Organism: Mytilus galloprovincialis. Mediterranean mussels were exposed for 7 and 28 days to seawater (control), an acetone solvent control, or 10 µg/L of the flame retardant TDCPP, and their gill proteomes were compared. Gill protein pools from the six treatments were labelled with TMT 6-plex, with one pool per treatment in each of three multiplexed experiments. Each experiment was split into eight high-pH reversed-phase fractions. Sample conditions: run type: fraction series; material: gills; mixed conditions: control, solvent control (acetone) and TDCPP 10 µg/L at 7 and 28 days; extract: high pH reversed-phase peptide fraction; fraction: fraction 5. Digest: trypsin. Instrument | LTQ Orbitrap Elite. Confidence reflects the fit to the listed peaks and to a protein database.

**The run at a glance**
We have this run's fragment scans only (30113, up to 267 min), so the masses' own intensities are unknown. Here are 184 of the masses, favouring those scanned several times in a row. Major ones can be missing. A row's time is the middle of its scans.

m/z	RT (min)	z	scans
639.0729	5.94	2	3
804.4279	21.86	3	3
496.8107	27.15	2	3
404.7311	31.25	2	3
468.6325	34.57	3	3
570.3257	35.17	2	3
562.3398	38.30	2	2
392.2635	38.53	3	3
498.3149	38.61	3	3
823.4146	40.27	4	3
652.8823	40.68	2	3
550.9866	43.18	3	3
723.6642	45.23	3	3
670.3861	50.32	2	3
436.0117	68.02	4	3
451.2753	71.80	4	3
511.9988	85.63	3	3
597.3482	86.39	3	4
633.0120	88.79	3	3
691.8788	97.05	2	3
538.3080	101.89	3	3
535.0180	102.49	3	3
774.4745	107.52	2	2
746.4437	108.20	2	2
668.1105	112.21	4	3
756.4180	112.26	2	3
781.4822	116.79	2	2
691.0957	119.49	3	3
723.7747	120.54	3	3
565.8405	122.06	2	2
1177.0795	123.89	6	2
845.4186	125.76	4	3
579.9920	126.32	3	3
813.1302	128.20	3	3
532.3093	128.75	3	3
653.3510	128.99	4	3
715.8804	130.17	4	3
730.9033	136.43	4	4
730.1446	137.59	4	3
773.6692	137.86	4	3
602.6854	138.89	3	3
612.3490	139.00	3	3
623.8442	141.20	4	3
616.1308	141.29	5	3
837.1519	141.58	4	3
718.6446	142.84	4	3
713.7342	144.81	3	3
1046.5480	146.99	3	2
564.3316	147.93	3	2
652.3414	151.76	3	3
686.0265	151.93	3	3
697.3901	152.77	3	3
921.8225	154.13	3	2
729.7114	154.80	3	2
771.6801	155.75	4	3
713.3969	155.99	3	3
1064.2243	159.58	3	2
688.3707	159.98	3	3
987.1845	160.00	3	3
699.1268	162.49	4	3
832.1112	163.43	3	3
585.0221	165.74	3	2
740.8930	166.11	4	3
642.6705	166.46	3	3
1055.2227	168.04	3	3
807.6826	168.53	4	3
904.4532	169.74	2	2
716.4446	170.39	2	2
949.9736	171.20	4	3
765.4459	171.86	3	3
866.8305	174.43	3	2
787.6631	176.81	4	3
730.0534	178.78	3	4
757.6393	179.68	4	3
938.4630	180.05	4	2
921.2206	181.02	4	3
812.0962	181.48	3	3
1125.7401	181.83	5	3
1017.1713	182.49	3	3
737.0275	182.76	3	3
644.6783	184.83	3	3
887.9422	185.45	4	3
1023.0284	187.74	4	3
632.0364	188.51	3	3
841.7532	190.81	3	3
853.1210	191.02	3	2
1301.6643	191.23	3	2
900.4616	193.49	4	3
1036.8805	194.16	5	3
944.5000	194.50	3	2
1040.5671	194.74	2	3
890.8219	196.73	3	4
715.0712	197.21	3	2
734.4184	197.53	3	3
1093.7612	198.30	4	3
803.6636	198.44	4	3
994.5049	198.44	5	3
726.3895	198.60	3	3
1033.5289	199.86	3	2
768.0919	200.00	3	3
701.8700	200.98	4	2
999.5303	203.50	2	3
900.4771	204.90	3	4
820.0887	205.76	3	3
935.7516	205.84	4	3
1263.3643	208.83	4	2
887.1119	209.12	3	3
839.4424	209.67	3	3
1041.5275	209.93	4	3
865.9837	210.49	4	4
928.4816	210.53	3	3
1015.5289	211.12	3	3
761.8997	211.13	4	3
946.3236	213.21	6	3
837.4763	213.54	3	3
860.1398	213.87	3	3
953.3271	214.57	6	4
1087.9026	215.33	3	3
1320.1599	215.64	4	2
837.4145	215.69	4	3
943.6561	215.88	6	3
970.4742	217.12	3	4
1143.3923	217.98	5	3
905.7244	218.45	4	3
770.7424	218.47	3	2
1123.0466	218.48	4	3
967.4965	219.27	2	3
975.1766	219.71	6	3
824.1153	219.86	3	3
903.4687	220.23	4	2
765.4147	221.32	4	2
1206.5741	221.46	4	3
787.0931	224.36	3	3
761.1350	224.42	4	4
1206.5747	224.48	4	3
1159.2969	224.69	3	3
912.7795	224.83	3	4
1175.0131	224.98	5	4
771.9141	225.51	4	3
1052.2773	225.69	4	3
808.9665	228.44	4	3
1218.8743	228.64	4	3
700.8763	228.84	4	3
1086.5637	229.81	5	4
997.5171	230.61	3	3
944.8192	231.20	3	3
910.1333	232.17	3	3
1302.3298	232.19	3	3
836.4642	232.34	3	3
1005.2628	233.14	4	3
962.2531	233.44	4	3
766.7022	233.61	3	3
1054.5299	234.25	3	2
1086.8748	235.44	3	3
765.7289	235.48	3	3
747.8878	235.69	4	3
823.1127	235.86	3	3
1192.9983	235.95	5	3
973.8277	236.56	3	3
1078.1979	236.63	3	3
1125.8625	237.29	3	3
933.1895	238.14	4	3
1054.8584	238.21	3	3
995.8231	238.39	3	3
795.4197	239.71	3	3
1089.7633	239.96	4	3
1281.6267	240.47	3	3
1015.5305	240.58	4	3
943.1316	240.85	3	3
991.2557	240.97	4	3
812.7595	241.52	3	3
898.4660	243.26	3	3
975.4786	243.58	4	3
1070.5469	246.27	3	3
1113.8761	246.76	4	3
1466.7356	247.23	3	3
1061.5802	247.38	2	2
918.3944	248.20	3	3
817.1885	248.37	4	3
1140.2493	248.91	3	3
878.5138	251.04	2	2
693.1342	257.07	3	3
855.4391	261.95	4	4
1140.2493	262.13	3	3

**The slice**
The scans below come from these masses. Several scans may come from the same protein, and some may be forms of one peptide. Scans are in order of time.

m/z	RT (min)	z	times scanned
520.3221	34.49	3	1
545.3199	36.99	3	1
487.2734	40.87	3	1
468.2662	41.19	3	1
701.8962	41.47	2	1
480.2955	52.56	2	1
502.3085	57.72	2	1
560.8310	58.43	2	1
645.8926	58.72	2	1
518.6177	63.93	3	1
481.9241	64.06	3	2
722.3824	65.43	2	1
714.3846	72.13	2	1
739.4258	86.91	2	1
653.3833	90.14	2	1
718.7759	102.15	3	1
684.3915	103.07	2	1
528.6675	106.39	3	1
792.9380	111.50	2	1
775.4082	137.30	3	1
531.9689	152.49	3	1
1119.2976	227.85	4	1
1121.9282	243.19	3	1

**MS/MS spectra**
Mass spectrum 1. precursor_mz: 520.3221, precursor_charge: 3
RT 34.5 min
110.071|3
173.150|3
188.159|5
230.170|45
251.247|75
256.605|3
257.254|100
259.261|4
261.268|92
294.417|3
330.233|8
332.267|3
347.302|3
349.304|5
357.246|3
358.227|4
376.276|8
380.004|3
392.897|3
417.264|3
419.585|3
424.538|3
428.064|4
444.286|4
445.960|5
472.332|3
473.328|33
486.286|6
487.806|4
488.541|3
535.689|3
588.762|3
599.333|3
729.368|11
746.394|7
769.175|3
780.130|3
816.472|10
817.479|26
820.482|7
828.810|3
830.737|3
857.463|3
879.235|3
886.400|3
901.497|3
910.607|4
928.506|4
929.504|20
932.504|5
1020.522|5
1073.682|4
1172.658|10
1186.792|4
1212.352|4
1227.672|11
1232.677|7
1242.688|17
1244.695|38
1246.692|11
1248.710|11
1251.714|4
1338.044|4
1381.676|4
Suggested sequence: [TMT6plex]-QQNEK[TMT6plex]PK[TMT6plex]
How sure: highly likely
Source protein: Uncharacterized protein (MGAL_10B005921, A0A8B6GW18)
Ion assignments: cleaved tag (230.170) | a_1 (330.233) | b_1 (358.227) | y_1 (376.276) | y_2 (473.328) | b_2 (486.286) | b_4 (729.368) | y_5 (1073.682)

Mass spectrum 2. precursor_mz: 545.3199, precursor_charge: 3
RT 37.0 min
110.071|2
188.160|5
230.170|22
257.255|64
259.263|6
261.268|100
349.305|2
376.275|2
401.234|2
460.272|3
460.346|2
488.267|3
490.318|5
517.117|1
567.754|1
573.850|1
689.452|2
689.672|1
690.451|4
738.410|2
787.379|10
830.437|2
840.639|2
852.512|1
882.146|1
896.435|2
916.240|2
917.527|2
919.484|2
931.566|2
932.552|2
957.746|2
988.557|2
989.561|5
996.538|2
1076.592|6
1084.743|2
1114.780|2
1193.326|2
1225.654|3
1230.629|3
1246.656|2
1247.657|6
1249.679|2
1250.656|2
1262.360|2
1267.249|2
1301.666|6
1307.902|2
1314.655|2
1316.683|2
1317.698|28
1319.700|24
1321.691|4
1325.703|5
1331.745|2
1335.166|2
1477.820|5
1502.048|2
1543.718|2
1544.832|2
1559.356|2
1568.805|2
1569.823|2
Suggested sequence: [TMT6plex]-GNSPSDK[TMT6plex]GGK[TMT6plex]
How sure: highly likely
Source protein: Uncharacterized protein (MGAL_10B088700, A0A8B6G5H2)
Ion assignments: cleaved tag (230.170) | y_1 (376.275) | b_2 (401.234) | a_3 (460.272) | b_3 (488.267) | y_3 (490.318) | y_7^2+ (573.850) | b_6 (787.379)

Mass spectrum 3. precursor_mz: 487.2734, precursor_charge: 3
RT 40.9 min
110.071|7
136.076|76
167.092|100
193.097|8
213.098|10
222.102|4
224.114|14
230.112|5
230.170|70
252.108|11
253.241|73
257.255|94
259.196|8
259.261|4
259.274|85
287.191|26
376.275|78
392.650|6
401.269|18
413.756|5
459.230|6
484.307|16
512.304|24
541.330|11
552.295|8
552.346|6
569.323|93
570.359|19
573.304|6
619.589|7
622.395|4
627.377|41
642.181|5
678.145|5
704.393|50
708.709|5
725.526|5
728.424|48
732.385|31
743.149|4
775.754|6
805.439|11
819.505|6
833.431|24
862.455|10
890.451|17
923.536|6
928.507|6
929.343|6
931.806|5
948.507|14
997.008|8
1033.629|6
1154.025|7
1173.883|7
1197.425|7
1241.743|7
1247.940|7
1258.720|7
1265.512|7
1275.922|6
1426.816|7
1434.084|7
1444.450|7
Suggested sequence: [TMT6plex]-GPQGYTGH[Carbamidomethyl]K[TMT6plex]
How sure: highly likely
Source protein: Uncharacterized protein (MGAL_10B003274, A0A8B6EZW5)
Ion assignments: imm(H) (110.071) | imm(Y) (136.076) | internal GH[Carbamidomethyl]-CO (224.114) | cleaved tag (230.170) | internal GH[Carbamidomethyl] (252.108) | a_1 (259.196) | b_1 (287.191) | y_1 (376.275) | a_3 (484.307) | b_3 (512.304) | a_4 (541.330) | b_4-NH3 (552.295) | y_2-H2O (552.346) | b_4 (569.323) | y_2 (570.359) | y_3 (627.377) | a_5 (704.393) | y_4 (728.424) | b_5 (732.385) | a_6 (805.439) | b_6 (833.431) | a_7 (862.455) | b_7 (890.451) | y_6 (948.507)

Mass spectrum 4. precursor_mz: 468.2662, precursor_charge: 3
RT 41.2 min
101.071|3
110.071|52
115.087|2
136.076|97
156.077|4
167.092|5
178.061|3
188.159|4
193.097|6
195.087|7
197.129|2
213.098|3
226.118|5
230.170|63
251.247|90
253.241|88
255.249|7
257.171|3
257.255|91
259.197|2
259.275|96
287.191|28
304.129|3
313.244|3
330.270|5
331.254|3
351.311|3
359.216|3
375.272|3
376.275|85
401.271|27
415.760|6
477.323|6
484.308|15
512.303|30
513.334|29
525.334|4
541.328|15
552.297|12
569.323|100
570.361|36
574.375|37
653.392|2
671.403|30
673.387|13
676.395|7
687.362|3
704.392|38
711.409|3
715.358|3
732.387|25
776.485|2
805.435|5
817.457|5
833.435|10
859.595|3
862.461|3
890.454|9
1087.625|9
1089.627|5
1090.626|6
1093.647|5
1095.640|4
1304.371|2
Against scan 3, the neutral mass is about 57.02 Da lighter. The peaks in common include scan 3's b_1, b_3, b_4, b_5, b_6, b_7 and y_1. Shifted by that mass: scan 3's y_2 to 513.334, y_3 to 570.361, y_4 to 671.403.
Suggested sequence: [TMT6plex]-GPQGYTGHK[TMT6plex]
How sure: almost certain
Source protein: Uncharacterized protein (MGAL_10B003274, A0A8B6EZW5)
Ion assignments: imm(Q) (101.071) | imm(H) (110.071) | imm(Y) (136.076) | internal GH-CO (167.092) | internal GH (195.087) | internal PQ (226.118) | cleaved tag (230.170) | y_2^2+ (257.171) | a_1 (259.197) | b_1 (287.191) | y_1 (376.275) | a_3 (484.308) | b_3 (512.303) | y_2 (513.334) | a_4 (541.328) | b_4-NH3 (552.297) | b_4 (569.323) | y_3 (570.361) | y_4-H2O (653.392) | y_4 (671.403) | a_5 (704.392) | b_5-NH3 (715.358) | b_5 (732.387) | a_6 (805.435) | b_6 (833.435) | a_7 (862.461) | b_7 (890.454)

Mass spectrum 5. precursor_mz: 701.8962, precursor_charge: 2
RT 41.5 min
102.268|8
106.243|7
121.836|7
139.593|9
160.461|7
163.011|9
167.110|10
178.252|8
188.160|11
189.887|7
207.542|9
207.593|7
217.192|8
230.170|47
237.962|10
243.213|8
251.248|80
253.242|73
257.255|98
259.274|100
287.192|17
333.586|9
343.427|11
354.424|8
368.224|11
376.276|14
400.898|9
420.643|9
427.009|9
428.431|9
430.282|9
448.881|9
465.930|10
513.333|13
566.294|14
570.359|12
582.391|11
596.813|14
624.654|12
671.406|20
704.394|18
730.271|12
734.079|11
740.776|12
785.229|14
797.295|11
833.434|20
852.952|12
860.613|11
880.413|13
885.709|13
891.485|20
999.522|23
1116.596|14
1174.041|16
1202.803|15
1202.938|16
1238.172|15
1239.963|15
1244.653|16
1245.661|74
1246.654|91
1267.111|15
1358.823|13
Same neutral mass as scan 4, at another charge and at about the same time. Shared peaks include scan 4's b_1, b_6, y_1, y_2, y_3 and y_4.
Suggested sequence: [TMT6plex]-GPQGYTGHK[TMT6plex]
How sure: highly likely
Source protein: Uncharacterized protein (MGAL_10B003274, A0A8B6EZW5)
Ion assignments: cleaved tag (230.170) | b_1 (287.192) | y_1 (376.276) | y_2 (513.333) | y_3 (570.359) | y_4 (671.406) | b_6 (833.434) | y_6 (891.485) | y_8 (1116.596)

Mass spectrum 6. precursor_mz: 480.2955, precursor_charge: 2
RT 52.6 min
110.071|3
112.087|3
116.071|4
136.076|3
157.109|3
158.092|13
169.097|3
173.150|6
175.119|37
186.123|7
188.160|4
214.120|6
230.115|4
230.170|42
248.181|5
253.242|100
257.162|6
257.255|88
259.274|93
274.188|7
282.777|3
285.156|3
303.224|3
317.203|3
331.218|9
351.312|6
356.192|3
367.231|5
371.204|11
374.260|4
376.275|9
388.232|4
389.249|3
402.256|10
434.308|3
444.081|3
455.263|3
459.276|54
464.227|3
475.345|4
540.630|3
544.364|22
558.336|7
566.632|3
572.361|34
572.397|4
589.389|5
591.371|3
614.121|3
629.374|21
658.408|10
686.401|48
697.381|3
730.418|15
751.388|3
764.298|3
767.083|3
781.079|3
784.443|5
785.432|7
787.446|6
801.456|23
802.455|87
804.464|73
Suggested sequence: [TMT6plex]-TAGINVR
How sure: more likely than not
Source protein: T-complex protein 1 subunit delta (MGAL_10B055591, A0A8B6FND3), if the peptide is right
Ion assignments: imm(R-NH3) (112.087) | y_1-H2O (157.109) | y_1-NH3 (158.092) | y_1 (175.119) | cleaved tag (230.170) | y_2-NH3 (257.162) | y_2 (274.188) | internal GIN (285.156) | a_1 (303.224) | b_1 (331.218) | internal AGIN (356.192) | y_3-NH3 (371.204) | a_2 (374.260) | y_3 (388.232) | b_2 (402.256) | b_3 (459.276) | a_4 (544.364) | y_5 (558.336) | b_4 (572.361) | y_6 (629.374) | a_5 (658.408) | b_5 (686.401)

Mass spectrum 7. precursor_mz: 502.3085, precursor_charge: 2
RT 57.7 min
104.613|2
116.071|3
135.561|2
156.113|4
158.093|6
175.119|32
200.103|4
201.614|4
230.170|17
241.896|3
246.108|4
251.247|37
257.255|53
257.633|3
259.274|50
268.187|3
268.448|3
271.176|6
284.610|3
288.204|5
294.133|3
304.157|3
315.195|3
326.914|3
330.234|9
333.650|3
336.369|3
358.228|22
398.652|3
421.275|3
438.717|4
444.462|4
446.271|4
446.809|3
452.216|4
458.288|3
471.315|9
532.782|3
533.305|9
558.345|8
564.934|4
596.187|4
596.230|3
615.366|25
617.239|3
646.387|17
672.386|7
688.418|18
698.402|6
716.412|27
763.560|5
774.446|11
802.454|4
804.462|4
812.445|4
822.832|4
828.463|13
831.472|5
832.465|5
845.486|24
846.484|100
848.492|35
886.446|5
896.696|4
Suggested sequence: [TMT6plex]-QISGTLR
How sure: highly likely
Source protein: Sm protein G (MGAL_10B008898, A0A8B6GT15)
Ion assignments: y_1-NH3 (158.093) | y_1 (175.119) | cleaved tag (230.170) | internal SGT (246.108) | y_2-NH3 (271.176) | y_2 (288.204) | a_1 (330.234) | b_1 (358.228) | y_4 (446.271) | b_2 (471.315) | y_5 (533.305) | b_3 (558.345) | b_4 (615.366) | y_6 (646.387) | a_5 (688.418) | b_5-H2O (698.402) | b_5 (716.412)

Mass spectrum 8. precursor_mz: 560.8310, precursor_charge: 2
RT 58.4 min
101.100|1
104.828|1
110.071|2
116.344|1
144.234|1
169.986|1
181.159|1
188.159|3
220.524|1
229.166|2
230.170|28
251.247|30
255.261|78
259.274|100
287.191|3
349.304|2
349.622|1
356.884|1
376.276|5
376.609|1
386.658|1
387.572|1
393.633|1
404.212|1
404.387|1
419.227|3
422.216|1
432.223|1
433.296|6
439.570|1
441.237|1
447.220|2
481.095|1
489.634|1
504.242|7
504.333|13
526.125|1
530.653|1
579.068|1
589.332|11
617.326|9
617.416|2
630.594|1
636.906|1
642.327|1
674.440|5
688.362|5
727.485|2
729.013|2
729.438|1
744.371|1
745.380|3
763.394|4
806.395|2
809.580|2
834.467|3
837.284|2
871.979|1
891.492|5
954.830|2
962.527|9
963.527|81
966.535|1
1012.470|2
Suggested sequence: [TMT6plex]-GC[Carbamidomethyl]GIAGK[TMT6plex]
How sure: highly likely
Source protein: Uncharacterized protein (MGAL_10B001656, A0A8B6HS02)
Ion assignments: cleaved tag (230.170) | b_1 (287.191) | y_1 (376.276) | a_2 (419.227) | y_2 (433.296) | b_2 (447.220) | b_3 (504.242) | y_3 (504.333) | a_4 (589.332) | b_4 (617.326) | y_4 (617.416) | y_5 (674.440) | b_5 (688.362) | b_6 (745.380) | y_6 (834.467)

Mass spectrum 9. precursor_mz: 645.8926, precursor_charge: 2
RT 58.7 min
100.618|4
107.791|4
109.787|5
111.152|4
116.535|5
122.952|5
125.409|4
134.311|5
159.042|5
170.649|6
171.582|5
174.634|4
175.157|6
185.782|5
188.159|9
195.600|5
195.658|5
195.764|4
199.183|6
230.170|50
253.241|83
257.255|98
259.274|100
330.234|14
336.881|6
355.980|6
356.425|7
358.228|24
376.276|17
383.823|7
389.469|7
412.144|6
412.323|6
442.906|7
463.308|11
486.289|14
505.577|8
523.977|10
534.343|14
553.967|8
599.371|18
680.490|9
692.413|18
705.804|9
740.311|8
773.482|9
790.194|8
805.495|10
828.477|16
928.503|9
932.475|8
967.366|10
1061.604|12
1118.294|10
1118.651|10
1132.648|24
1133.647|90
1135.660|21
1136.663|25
Suggested sequence: [TMT6plex]-QQLSAASK[TMT6plex]
How sure: almost certain
Source protein: Protein fantom (MGAL_10B072550, A0A8B6C3X4)
Ion assignments: cleaved tag (230.170) | a_1 (330.234) | b_1 (358.228) | y_1 (376.276) | y_2 (463.308) | b_2 (486.289) | y_3 (534.343) | b_3 (599.371) | y_5 (692.413) | y_6 (805.495) | b_6 (828.477)

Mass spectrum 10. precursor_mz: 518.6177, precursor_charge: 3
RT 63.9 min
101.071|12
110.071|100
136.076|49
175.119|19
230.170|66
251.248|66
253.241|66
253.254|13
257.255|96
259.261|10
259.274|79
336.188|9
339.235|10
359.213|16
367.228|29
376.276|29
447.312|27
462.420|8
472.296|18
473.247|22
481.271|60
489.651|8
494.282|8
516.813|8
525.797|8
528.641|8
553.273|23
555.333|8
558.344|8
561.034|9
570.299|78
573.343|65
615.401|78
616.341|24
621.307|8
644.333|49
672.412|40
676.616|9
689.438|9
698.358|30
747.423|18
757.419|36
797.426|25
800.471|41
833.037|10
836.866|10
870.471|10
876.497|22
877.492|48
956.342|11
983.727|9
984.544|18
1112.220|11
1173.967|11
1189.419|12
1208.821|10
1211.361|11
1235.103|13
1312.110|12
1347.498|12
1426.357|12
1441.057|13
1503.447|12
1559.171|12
Suggested sequence: [TMT6plex]-HNYLVGAPGPSGR
How sure: almost certain
Source protein: Uncharacterized protein (MGAL_10B003274, A0A8B6EZW5)
Ion assignments: imm(H) (110.071) | imm(Y) (136.076) | y_1 (175.119) | cleaved tag (230.170) | a_1 (339.235) | b_1 (367.228) | y_5 (473.247) | b_2 (481.271) | y_6-NH3 (553.273) | y_6 (570.299) | a_3 (616.341) | b_3 (644.333) | y_8 (698.358) | b_4 (757.419) | y_9 (797.426) | b_7 (984.544)

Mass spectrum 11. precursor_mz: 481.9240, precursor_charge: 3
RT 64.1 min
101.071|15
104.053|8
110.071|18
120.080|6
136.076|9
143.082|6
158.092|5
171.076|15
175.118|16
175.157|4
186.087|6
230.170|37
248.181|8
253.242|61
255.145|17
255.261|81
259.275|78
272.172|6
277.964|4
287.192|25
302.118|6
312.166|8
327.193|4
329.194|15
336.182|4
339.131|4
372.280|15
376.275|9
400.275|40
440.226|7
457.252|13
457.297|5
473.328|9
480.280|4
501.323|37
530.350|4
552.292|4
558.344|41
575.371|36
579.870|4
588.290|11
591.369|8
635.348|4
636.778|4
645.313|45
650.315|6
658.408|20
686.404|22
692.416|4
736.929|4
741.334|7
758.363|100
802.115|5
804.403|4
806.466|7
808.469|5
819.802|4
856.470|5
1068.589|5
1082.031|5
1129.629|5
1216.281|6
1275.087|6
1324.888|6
Suggested sequence: [TMT6plex]-GLTGQP[Oxidation]GMQGPR
How sure: almost certain
Source protein: Uncharacterized protein (MGAL_10B003274, A0A8B6EZW5)
Ion assignments: imm(Q) (101.071) | imm(M) (104.053) | internal P[Oxidation]G-CO (143.082) | y_1-NH3 (158.092) | internal P[Oxidation]G (171.076) | y_1 (175.118) | internal GQ (186.087) | cleaved tag (230.170) | y_2-NH3 (255.145) | y_2 (272.172) | b_1 (287.192) | internal P[Oxidation]GM (302.118) | y_3-NH3 (312.166) | y_3 (329.194) | a_2 (372.280) | b_2 (400.275) | y_4-NH3 (440.226) | y_4 (457.252) | a_3 (473.328) | b_3 (501.323) | a_4 (530.350) | b_4 (558.344) | y_5 (588.290) | y_6 (645.313) | a_5 (658.408) | b_5 (686.404) | y_7-NH3 (741.334) | y_7 (758.363) | b_7 (856.470)

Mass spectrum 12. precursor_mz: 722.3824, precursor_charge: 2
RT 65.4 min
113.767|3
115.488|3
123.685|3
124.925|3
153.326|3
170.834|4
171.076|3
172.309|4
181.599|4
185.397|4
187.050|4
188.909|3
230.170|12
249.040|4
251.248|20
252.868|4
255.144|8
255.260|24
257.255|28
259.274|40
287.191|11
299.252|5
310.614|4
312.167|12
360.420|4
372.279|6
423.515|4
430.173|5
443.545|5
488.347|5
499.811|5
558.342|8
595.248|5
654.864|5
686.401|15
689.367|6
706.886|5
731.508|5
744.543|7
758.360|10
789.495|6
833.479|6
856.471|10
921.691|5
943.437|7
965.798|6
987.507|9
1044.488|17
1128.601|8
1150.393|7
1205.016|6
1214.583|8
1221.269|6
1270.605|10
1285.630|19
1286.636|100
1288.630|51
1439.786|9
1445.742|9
Same neutral mass as scan 11, in a different charge state. A modification may sit on another residue here, which would move the fragments between the two sites. Recurring here: that scan's b_1, b_4, b_5 and y_7.
Suggested sequence: [TMT6plex]-GLTGQPGM[Oxidation]QGPR
How sure: highly likely
Competing matches: [TMT6plex]-GLTGQP[Oxidation]GMQGPR (less likely)
Same sequence; the site is what is uncertain.
Source protein: Uncharacterized protein (MGAL_10B003274, A0A8B6EZW5)
Ion assignments for the first candidate: cleaved tag (230.170) | y_2-NH3 (255.144) | b_1 (287.191) | y_3-NH3 (312.167) | a_2 (372.279) | b_4 (558.342) | b_5 (686.401) | y_7 (758.360) | y_9 (943.437) | b_8 (987.507) | y_10 (1044.488)

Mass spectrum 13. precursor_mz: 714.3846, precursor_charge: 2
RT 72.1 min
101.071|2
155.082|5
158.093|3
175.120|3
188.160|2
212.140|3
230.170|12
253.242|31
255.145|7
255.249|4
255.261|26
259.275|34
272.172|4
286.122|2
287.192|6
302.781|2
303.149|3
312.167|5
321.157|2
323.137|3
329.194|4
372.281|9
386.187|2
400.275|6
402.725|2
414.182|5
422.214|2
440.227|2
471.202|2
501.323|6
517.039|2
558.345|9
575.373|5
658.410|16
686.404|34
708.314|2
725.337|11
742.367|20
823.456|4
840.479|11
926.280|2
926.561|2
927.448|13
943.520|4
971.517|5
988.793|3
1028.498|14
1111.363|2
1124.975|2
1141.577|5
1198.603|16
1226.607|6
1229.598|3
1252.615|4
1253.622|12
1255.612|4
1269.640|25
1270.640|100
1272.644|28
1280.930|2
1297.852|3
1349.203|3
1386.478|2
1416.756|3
Against scan 11, this peptide measures about 16.00 Da lighter. The peaks in common include that scan's b_1, b_2, b_3, b_4, b_5, y_1, y_2 and y_3. Shifted by that mass: scan 11's b_7 to 840.479, y_7 to 742.367.
Suggested sequence: [TMT6plex]-GLTGQPGMQGPR
How sure: almost certain
Source protein: Uncharacterized protein (MGAL_10B003274, A0A8B6EZW5)
Ion assignments: imm(Q) (101.071) | y_1-NH3 (158.093) | y_1 (175.120) | cleaved tag (230.170) | y_2-NH3 (255.145) | y_2 (272.172) | internal PGM (286.122) | b_1 (287.192) | y_3-NH3 (312.167) | y_3 (329.194) | a_2 (372.281) | b_2 (400.275) | internal QPGM (414.182) | y_4-NH3 (440.227) | internal PGMQG (471.202) | b_3 (501.323) | b_4 (558.345) | a_5 (658.410) | b_5 (686.404) | y_7-NH3 (725.337) | y_7 (742.367) | b_7-NH3 (823.456) | b_7 (840.479) | y_9 (927.448) | a_8 (943.520) | b_8 (971.517) | y_10 (1028.498) | y_11 (1141.577)

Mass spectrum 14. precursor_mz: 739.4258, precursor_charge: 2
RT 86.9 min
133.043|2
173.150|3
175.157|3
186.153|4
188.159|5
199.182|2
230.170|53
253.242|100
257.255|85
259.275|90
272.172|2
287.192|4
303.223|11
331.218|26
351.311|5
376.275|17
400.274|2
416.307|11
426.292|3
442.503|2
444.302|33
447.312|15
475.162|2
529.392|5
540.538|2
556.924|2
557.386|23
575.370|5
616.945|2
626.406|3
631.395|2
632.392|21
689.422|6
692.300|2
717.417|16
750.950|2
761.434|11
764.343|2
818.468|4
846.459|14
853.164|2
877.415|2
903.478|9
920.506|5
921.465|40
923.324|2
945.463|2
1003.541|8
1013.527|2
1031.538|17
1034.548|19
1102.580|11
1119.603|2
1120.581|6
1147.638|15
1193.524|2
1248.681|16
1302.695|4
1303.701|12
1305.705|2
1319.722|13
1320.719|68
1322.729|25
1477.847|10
Suggested sequence: [TMT6plex]-TLIC[Carbamidomethyl]EGQAK[TMT6plex]
How sure: almost certain
Source protein: EF-hand domain-containing protein (MGAL_10B062738, A0A8B6DEQ8)
Ion assignments: imm(C(cam)) (133.043) | cleaved tag (230.170) | a_1 (303.223) | b_1 (331.218) | y_1 (376.275) | a_2 (416.307) | b_2-H2O (426.292) | b_2 (444.302) | y_2 (447.312) | internal C[Carbamidomethyl]EGQ (475.162) | a_3 (529.392) | b_3 (557.386) | y_3 (575.370) | y_4 (632.392) | a_4 (689.422) | b_4 (717.417) | y_5 (761.434) | a_5 (818.468) | b_5 (846.459) | b_6 (903.478) | y_6 (921.465) | a_7 (1003.541) | b_7-H2O (1013.527) | b_7 (1031.538) | y_7 (1034.548) | b_8 (1102.580) | y_8 (1147.638) | parent (1477.847)

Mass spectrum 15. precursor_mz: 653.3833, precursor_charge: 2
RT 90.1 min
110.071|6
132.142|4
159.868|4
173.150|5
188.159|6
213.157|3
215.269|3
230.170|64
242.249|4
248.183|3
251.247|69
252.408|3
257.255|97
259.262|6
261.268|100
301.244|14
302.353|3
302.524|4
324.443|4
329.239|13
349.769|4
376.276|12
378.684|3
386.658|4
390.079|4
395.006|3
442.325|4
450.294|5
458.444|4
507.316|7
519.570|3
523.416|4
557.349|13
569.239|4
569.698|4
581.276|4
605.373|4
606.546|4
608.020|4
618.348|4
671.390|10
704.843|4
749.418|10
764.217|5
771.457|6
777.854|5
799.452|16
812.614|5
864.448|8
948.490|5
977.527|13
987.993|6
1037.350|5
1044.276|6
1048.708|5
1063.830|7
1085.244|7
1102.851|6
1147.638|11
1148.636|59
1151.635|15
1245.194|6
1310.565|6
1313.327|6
Suggested sequence: [TMT6plex]-VLDNQMK[TMT6plex]
How sure: almost certain
Source protein: Leucine-rich repeat-containing protein 16 (MGAL_10B003826, A0A8B6BI20)
Ion assignments: cleaved tag (230.170) | a_1 (301.244) | b_1 (329.239) | y_1 (376.276) | b_2 (442.325) | y_2 (507.316) | b_3 (557.349) | y_3-NH3 (618.348) | b_4 (671.390) | y_4 (749.418) | a_5 (771.457) | b_5 (799.452) | y_5 (864.448) | y_6 (977.527)

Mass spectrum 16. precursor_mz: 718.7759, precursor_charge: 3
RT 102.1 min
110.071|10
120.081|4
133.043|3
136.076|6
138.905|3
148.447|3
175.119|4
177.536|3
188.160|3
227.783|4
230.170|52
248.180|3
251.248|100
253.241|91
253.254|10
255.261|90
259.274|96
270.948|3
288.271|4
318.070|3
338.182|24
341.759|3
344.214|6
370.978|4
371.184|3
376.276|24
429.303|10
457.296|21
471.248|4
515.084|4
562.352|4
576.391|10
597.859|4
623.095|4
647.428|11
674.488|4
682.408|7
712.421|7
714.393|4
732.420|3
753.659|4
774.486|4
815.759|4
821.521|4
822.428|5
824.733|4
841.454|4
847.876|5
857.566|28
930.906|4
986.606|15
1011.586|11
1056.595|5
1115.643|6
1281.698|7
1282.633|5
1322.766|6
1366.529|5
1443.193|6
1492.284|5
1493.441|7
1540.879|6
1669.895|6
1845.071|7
Suggested sequence: [TMT6plex]-GGLPQK[TMT6plex]EEPIATVK[TMT6plex]
How sure: almost certain
Source protein: Protein fantom (MGAL_10B072550, A0A8B6C3X4)
Ion assignments: cleaved tag (230.170) | b_2 (344.214) | y_1 (376.276) | a_3 (429.303) | b_3 (457.296) | y_3 (576.391) | y_4 (647.428) | b_5 (682.408) | y_6 (857.566) | y_7 (986.606) | y_8 (1115.643)

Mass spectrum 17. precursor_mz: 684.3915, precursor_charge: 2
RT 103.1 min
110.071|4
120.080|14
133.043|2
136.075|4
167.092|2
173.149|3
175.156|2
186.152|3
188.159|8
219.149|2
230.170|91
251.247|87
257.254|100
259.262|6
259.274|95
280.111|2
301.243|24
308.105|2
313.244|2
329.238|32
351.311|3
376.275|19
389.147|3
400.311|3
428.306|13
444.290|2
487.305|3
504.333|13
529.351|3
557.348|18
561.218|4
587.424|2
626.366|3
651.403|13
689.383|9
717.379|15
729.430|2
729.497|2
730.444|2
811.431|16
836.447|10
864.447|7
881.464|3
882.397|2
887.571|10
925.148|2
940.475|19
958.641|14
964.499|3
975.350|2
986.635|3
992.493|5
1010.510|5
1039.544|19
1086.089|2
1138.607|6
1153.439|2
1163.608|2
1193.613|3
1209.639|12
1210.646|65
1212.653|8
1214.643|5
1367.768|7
Suggested sequence: [TMT6plex]-VVEC[Carbamidomethyl]FQK[TMT6plex]
How sure: almost certain
Source protein: non-specific serine/threonine protein kinase (MGAL_10B001081, A0A8B6HD03)
Ion assignments: imm(F) (120.080) | imm(C(cam)) (133.043) | cleaved tag (230.170) | a_1 (301.243) | b_1 (329.238) | y_1 (376.275) | internal VEC[Carbamidomethyl] (389.147) | a_2 (400.311) | b_2 (428.306) | y_2-NH3 (487.305) | y_2 (504.333) | a_3 (529.351) | b_3 (557.348) | y_3 (651.403) | a_4 (689.383) | b_4 (717.379) | y_4 (811.431) | a_5 (836.447) | b_5 (864.447) | y_5 (940.475) | y_6 (1039.544) | parent (1367.768)

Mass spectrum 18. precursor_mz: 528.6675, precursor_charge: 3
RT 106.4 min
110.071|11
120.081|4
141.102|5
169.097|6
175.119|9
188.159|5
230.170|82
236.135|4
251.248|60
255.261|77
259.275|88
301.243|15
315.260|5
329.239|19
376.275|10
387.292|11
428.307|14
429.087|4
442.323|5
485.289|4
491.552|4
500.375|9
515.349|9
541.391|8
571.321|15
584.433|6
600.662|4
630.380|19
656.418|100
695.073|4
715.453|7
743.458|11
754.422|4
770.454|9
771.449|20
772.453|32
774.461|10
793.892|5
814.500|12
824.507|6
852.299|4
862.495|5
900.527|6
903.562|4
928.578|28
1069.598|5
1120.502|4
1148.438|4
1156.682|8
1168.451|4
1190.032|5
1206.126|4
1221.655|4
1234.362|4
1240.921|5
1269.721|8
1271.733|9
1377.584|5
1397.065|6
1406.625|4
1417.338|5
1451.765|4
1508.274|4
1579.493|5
Suggested sequence: [TMT6plex]-VVLDPALDRK[TMT6plex]
How sure: almost certain
Source protein: Uncharacterized protein (MGAL_10B085439, A0A8B6H792)
Ion assignments: cleaved tag (230.170) | a_1 (301.243) | b_1 (329.239) | y_1 (376.275) | b_2 (428.307) | y_2-NH3 (515.349) | b_3 (541.391) | y_3-NH3 (630.380) | b_4 (656.418) | y_4-NH3 (743.458) | y_5-NH3 (814.500) | b_6 (824.507) | y_6 (928.578) | y_8 (1156.682)

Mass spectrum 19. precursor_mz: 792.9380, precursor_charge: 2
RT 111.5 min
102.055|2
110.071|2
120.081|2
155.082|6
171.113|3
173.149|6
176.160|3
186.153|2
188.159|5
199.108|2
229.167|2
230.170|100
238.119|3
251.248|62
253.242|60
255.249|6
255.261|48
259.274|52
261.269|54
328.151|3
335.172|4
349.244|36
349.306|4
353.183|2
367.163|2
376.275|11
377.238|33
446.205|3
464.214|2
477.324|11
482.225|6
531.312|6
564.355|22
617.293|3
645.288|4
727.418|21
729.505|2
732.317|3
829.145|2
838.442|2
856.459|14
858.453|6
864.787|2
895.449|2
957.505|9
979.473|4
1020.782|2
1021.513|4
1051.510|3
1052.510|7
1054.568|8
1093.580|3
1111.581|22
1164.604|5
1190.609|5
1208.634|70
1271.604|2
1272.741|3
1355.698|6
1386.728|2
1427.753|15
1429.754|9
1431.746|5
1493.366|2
Suggested sequence: [TMT6plex]-FPGPTEYSTK[TMT6plex]
How sure: almost certain
Source protein: Uncharacterized protein (MGAL_10B075731, A0A8B6HFP0)
Ion assignments: imm(E) (102.055) | imm(F) (120.081) | cleaved tag (230.170) | internal PTE (328.151) | a_1 (349.244) | internal PGPT (353.183) | y_1 (376.275) | b_1 (377.238) | y_2 (477.324) | internal PGPTE (482.225) | b_3 (531.312) | y_3 (564.355) | internal PGPTEY (645.288) | y_4 (727.418) | y_5-H2O (838.442) | y_5 (856.459) | b_6 (858.453) | y_6 (957.505) | b_7 (1021.513) | y_7 (1054.568) | y_8-H2O (1093.580) | y_8 (1111.581) | y_9 (1208.634)

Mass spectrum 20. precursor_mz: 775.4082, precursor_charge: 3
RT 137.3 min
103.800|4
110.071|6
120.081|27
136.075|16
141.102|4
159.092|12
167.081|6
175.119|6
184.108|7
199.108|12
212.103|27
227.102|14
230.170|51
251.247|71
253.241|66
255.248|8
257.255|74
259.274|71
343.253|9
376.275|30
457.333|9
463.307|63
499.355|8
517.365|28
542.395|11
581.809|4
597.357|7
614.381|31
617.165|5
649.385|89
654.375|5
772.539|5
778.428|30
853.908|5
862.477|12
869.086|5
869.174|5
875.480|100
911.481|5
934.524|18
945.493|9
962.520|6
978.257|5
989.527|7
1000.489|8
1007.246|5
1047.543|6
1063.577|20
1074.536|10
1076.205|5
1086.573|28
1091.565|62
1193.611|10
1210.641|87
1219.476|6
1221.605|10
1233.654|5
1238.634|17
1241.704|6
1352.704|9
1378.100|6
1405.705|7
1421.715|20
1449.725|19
Suggested sequence: [TMT6plex]-IRN[Deamidated]GQYEFPNPEWSK[TMT6plex]
How sure: almost certain
Source protein: non-specific serine/threonine protein kinase (MGAL_10B001081, A0A8B6HD03)
Ion assignments: imm(F) (120.081) | imm(Y) (136.075) | imm(W) (159.092) | internal PN-CO (184.108) | internal PE-CO (199.108) | internal PN (212.103) | internal PE (227.102) | cleaved tag (230.170) | b_1 (343.253) | y_1 (376.275) | y_2 (463.307) | b_2 (499.355) | b_3-NH3 (597.357) | b_3 (614.381) | y_3 (649.385) | b_4-NH3 (654.375) | y_4 (778.428) | y_5 (875.480) | a_6 (934.524) | b_6-NH3 (945.493) | b_6 (962.520) | y_6 (989.527) | a_7 (1063.577) | b_7-NH3 (1074.536) | y_7 (1086.573) | b_7 (1091.565) | a_8 (1210.641) | b_8-NH3 (1221.605) | y_8 (1233.654) | b_8 (1238.634) | b_10 (1449.725)

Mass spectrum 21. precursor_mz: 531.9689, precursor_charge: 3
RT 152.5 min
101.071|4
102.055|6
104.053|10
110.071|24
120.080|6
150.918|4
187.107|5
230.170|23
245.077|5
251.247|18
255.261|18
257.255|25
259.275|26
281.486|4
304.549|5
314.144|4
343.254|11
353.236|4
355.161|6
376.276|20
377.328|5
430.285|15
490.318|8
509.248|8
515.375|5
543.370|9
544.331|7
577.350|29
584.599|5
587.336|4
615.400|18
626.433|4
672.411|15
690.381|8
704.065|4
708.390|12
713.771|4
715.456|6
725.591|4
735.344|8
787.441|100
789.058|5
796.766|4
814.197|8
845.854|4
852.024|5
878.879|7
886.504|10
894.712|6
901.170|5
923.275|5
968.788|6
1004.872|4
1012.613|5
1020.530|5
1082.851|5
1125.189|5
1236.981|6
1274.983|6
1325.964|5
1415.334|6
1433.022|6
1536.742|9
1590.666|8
Suggested sequence: [TMT6plex]-LSIEDVMSNK[TMT6plex]
How sure: almost certain
Source protein: non-specific serine/threonine protein kinase (MGAL_10B001081, A0A8B6HD03)
Ion assignments: imm(E) (102.055) | imm(M) (104.053) | cleaved tag (230.170) | b_1 (343.254) | y_1 (376.276) | b_2 (430.285) | y_2 (490.318) | a_3 (515.375) | b_3 (543.370) | y_3 (577.350) | b_4 (672.411) | y_4-H2O (690.381) | y_4 (708.390) | b_5 (787.441) | b_6 (886.504)

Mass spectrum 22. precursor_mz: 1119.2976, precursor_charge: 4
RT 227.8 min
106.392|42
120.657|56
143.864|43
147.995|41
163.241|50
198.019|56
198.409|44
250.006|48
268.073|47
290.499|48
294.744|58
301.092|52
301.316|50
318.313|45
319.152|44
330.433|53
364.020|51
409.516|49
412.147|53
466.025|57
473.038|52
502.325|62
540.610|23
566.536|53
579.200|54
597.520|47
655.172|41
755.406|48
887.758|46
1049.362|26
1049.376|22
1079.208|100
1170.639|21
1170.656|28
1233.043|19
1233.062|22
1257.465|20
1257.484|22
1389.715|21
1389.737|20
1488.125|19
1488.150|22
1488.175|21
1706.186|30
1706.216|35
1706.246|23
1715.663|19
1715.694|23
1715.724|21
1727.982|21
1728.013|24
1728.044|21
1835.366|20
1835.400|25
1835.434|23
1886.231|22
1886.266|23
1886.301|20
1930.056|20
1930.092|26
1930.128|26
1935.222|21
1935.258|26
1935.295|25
Suggested sequence: unassigned

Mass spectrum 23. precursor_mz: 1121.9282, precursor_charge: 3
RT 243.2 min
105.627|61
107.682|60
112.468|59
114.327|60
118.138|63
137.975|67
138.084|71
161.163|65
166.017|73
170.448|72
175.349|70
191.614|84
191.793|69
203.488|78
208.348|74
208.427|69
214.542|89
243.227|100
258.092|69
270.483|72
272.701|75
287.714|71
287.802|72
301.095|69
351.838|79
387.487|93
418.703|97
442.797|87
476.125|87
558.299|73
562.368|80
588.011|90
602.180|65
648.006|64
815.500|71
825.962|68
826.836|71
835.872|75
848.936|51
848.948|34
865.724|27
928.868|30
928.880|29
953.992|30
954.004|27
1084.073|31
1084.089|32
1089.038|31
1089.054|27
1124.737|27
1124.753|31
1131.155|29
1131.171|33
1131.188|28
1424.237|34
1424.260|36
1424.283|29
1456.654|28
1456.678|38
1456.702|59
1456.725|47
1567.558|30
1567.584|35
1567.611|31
Suggested sequence: no reliable match

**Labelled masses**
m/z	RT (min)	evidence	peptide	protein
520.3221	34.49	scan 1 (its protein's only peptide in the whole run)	[TMT6plex]-QQNEK[TMT6plex]PK[TMT6plex]	Uncharacterized protein (A0A8B6GW18) (rests on one peptide)
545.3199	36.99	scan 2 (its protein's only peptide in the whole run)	[TMT6plex]-GNSPSDK[TMT6plex]GGK[TMT6plex]	Uncharacterized protein (A0A8B6G5H2) (rests on one peptide)
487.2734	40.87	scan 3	[TMT6plex]-GPQGYTGH[Carbamidomethyl]K[TMT6plex]	Uncharacterized protein (A0A8B6EZW5)
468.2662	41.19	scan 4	[TMT6plex]-GPQGYTGHK[TMT6plex]	Uncharacterized protein (A0A8B6EZW5)
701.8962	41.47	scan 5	[TMT6plex]-GPQGYTGHK[TMT6plex]	Uncharacterized protein (A0A8B6EZW5)
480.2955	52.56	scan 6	[TMT6plex]-TAGINVR (uncertain)	T-complex protein 1 subunit delta (A0A8B6FND3), if the peptide is right
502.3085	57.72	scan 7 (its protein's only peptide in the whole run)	[TMT6plex]-QISGTLR	Sm protein G (A0A8B6GT15) (rests on one peptide)
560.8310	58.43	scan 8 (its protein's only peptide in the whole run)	[TMT6plex]-GC[Carbamidomethyl]GIAGK[TMT6plex]	Uncharacterized protein (A0A8B6HS02) (rests on one peptide)
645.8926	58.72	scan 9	[TMT6plex]-QQLSAASK[TMT6plex]	Protein fantom (A0A8B6C3X4)
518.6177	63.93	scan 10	[TMT6plex]-HNYLVGAPGPSGR	Uncharacterized protein (A0A8B6EZW5)
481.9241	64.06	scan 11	[TMT6plex]-GLTGQP[Oxidation]GMQGPR	Uncharacterized protein (A0A8B6EZW5)
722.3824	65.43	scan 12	[TMT6plex]-GLTGQPGM[Oxidation]QGPR (site uncertain)	Uncharacterized protein (A0A8B6EZW5)
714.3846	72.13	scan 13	[TMT6plex]-GLTGQPGMQGPR	Uncharacterized protein (A0A8B6EZW5)
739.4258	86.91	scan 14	[TMT6plex]-TLIC[Carbamidomethyl]EGQAK[TMT6plex]	EF-hand domain-containing protein (A0A8B6DEQ8)
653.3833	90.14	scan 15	[TMT6plex]-VLDNQMK[TMT6plex]	Leucine-rich repeat-containing protein 16 (A0A8B6BI20)
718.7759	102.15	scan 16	[TMT6plex]-GGLPQK[TMT6plex]EEPIATVK[TMT6plex]	Protein fantom (A0A8B6C3X4)
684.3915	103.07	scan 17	[TMT6plex]-VVEC[Carbamidomethyl]FQK[TMT6plex]	non-specific serine/threonine protein kinase (A0A8B6HD03)
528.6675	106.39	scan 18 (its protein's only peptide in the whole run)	[TMT6plex]-VVLDPALDRK[TMT6plex]	Uncharacterized protein (A0A8B6H792) (rests on one peptide)
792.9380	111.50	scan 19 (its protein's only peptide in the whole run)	[TMT6plex]-FPGPTEYSTK[TMT6plex]	Uncharacterized protein (A0A8B6HFP0) (rests on one peptide)
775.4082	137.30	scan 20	[TMT6plex]-IRN[Deamidated]GQYEFPNPEWSK[TMT6plex]	non-specific serine/threonine protein kinase (A0A8B6HD03)
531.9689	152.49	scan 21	[TMT6plex]-LSIEDVMSNK[TMT6plex]	non-specific serine/threonine protein kinase (A0A8B6HD03)
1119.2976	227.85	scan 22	unlabelled	-
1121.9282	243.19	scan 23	unlabelled	-

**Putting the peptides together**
- Scans 3, 4, 5, 10, 11, 12 and 13: 3 peptides of Uncharacterized protein (MGAL_10B003274, A0A8B6EZW5). These scans cover residues 70-82 and 99-119 of its 288 residues.
- Scans 9 and 16: 2 peptides of Protein fantom (MGAL_10B072550, A0A8B6C3X4). These scans cover residues 125-132 and 915-928 of its 1366 residues.
- Scans 17, 20 and 21: 3 peptides of non-specific serine/threonine protein kinase (MGAL_10B001081, A0A8B6HD03). These scans cover residues 37-43, 239-253 and 274-283 of its 355 residues.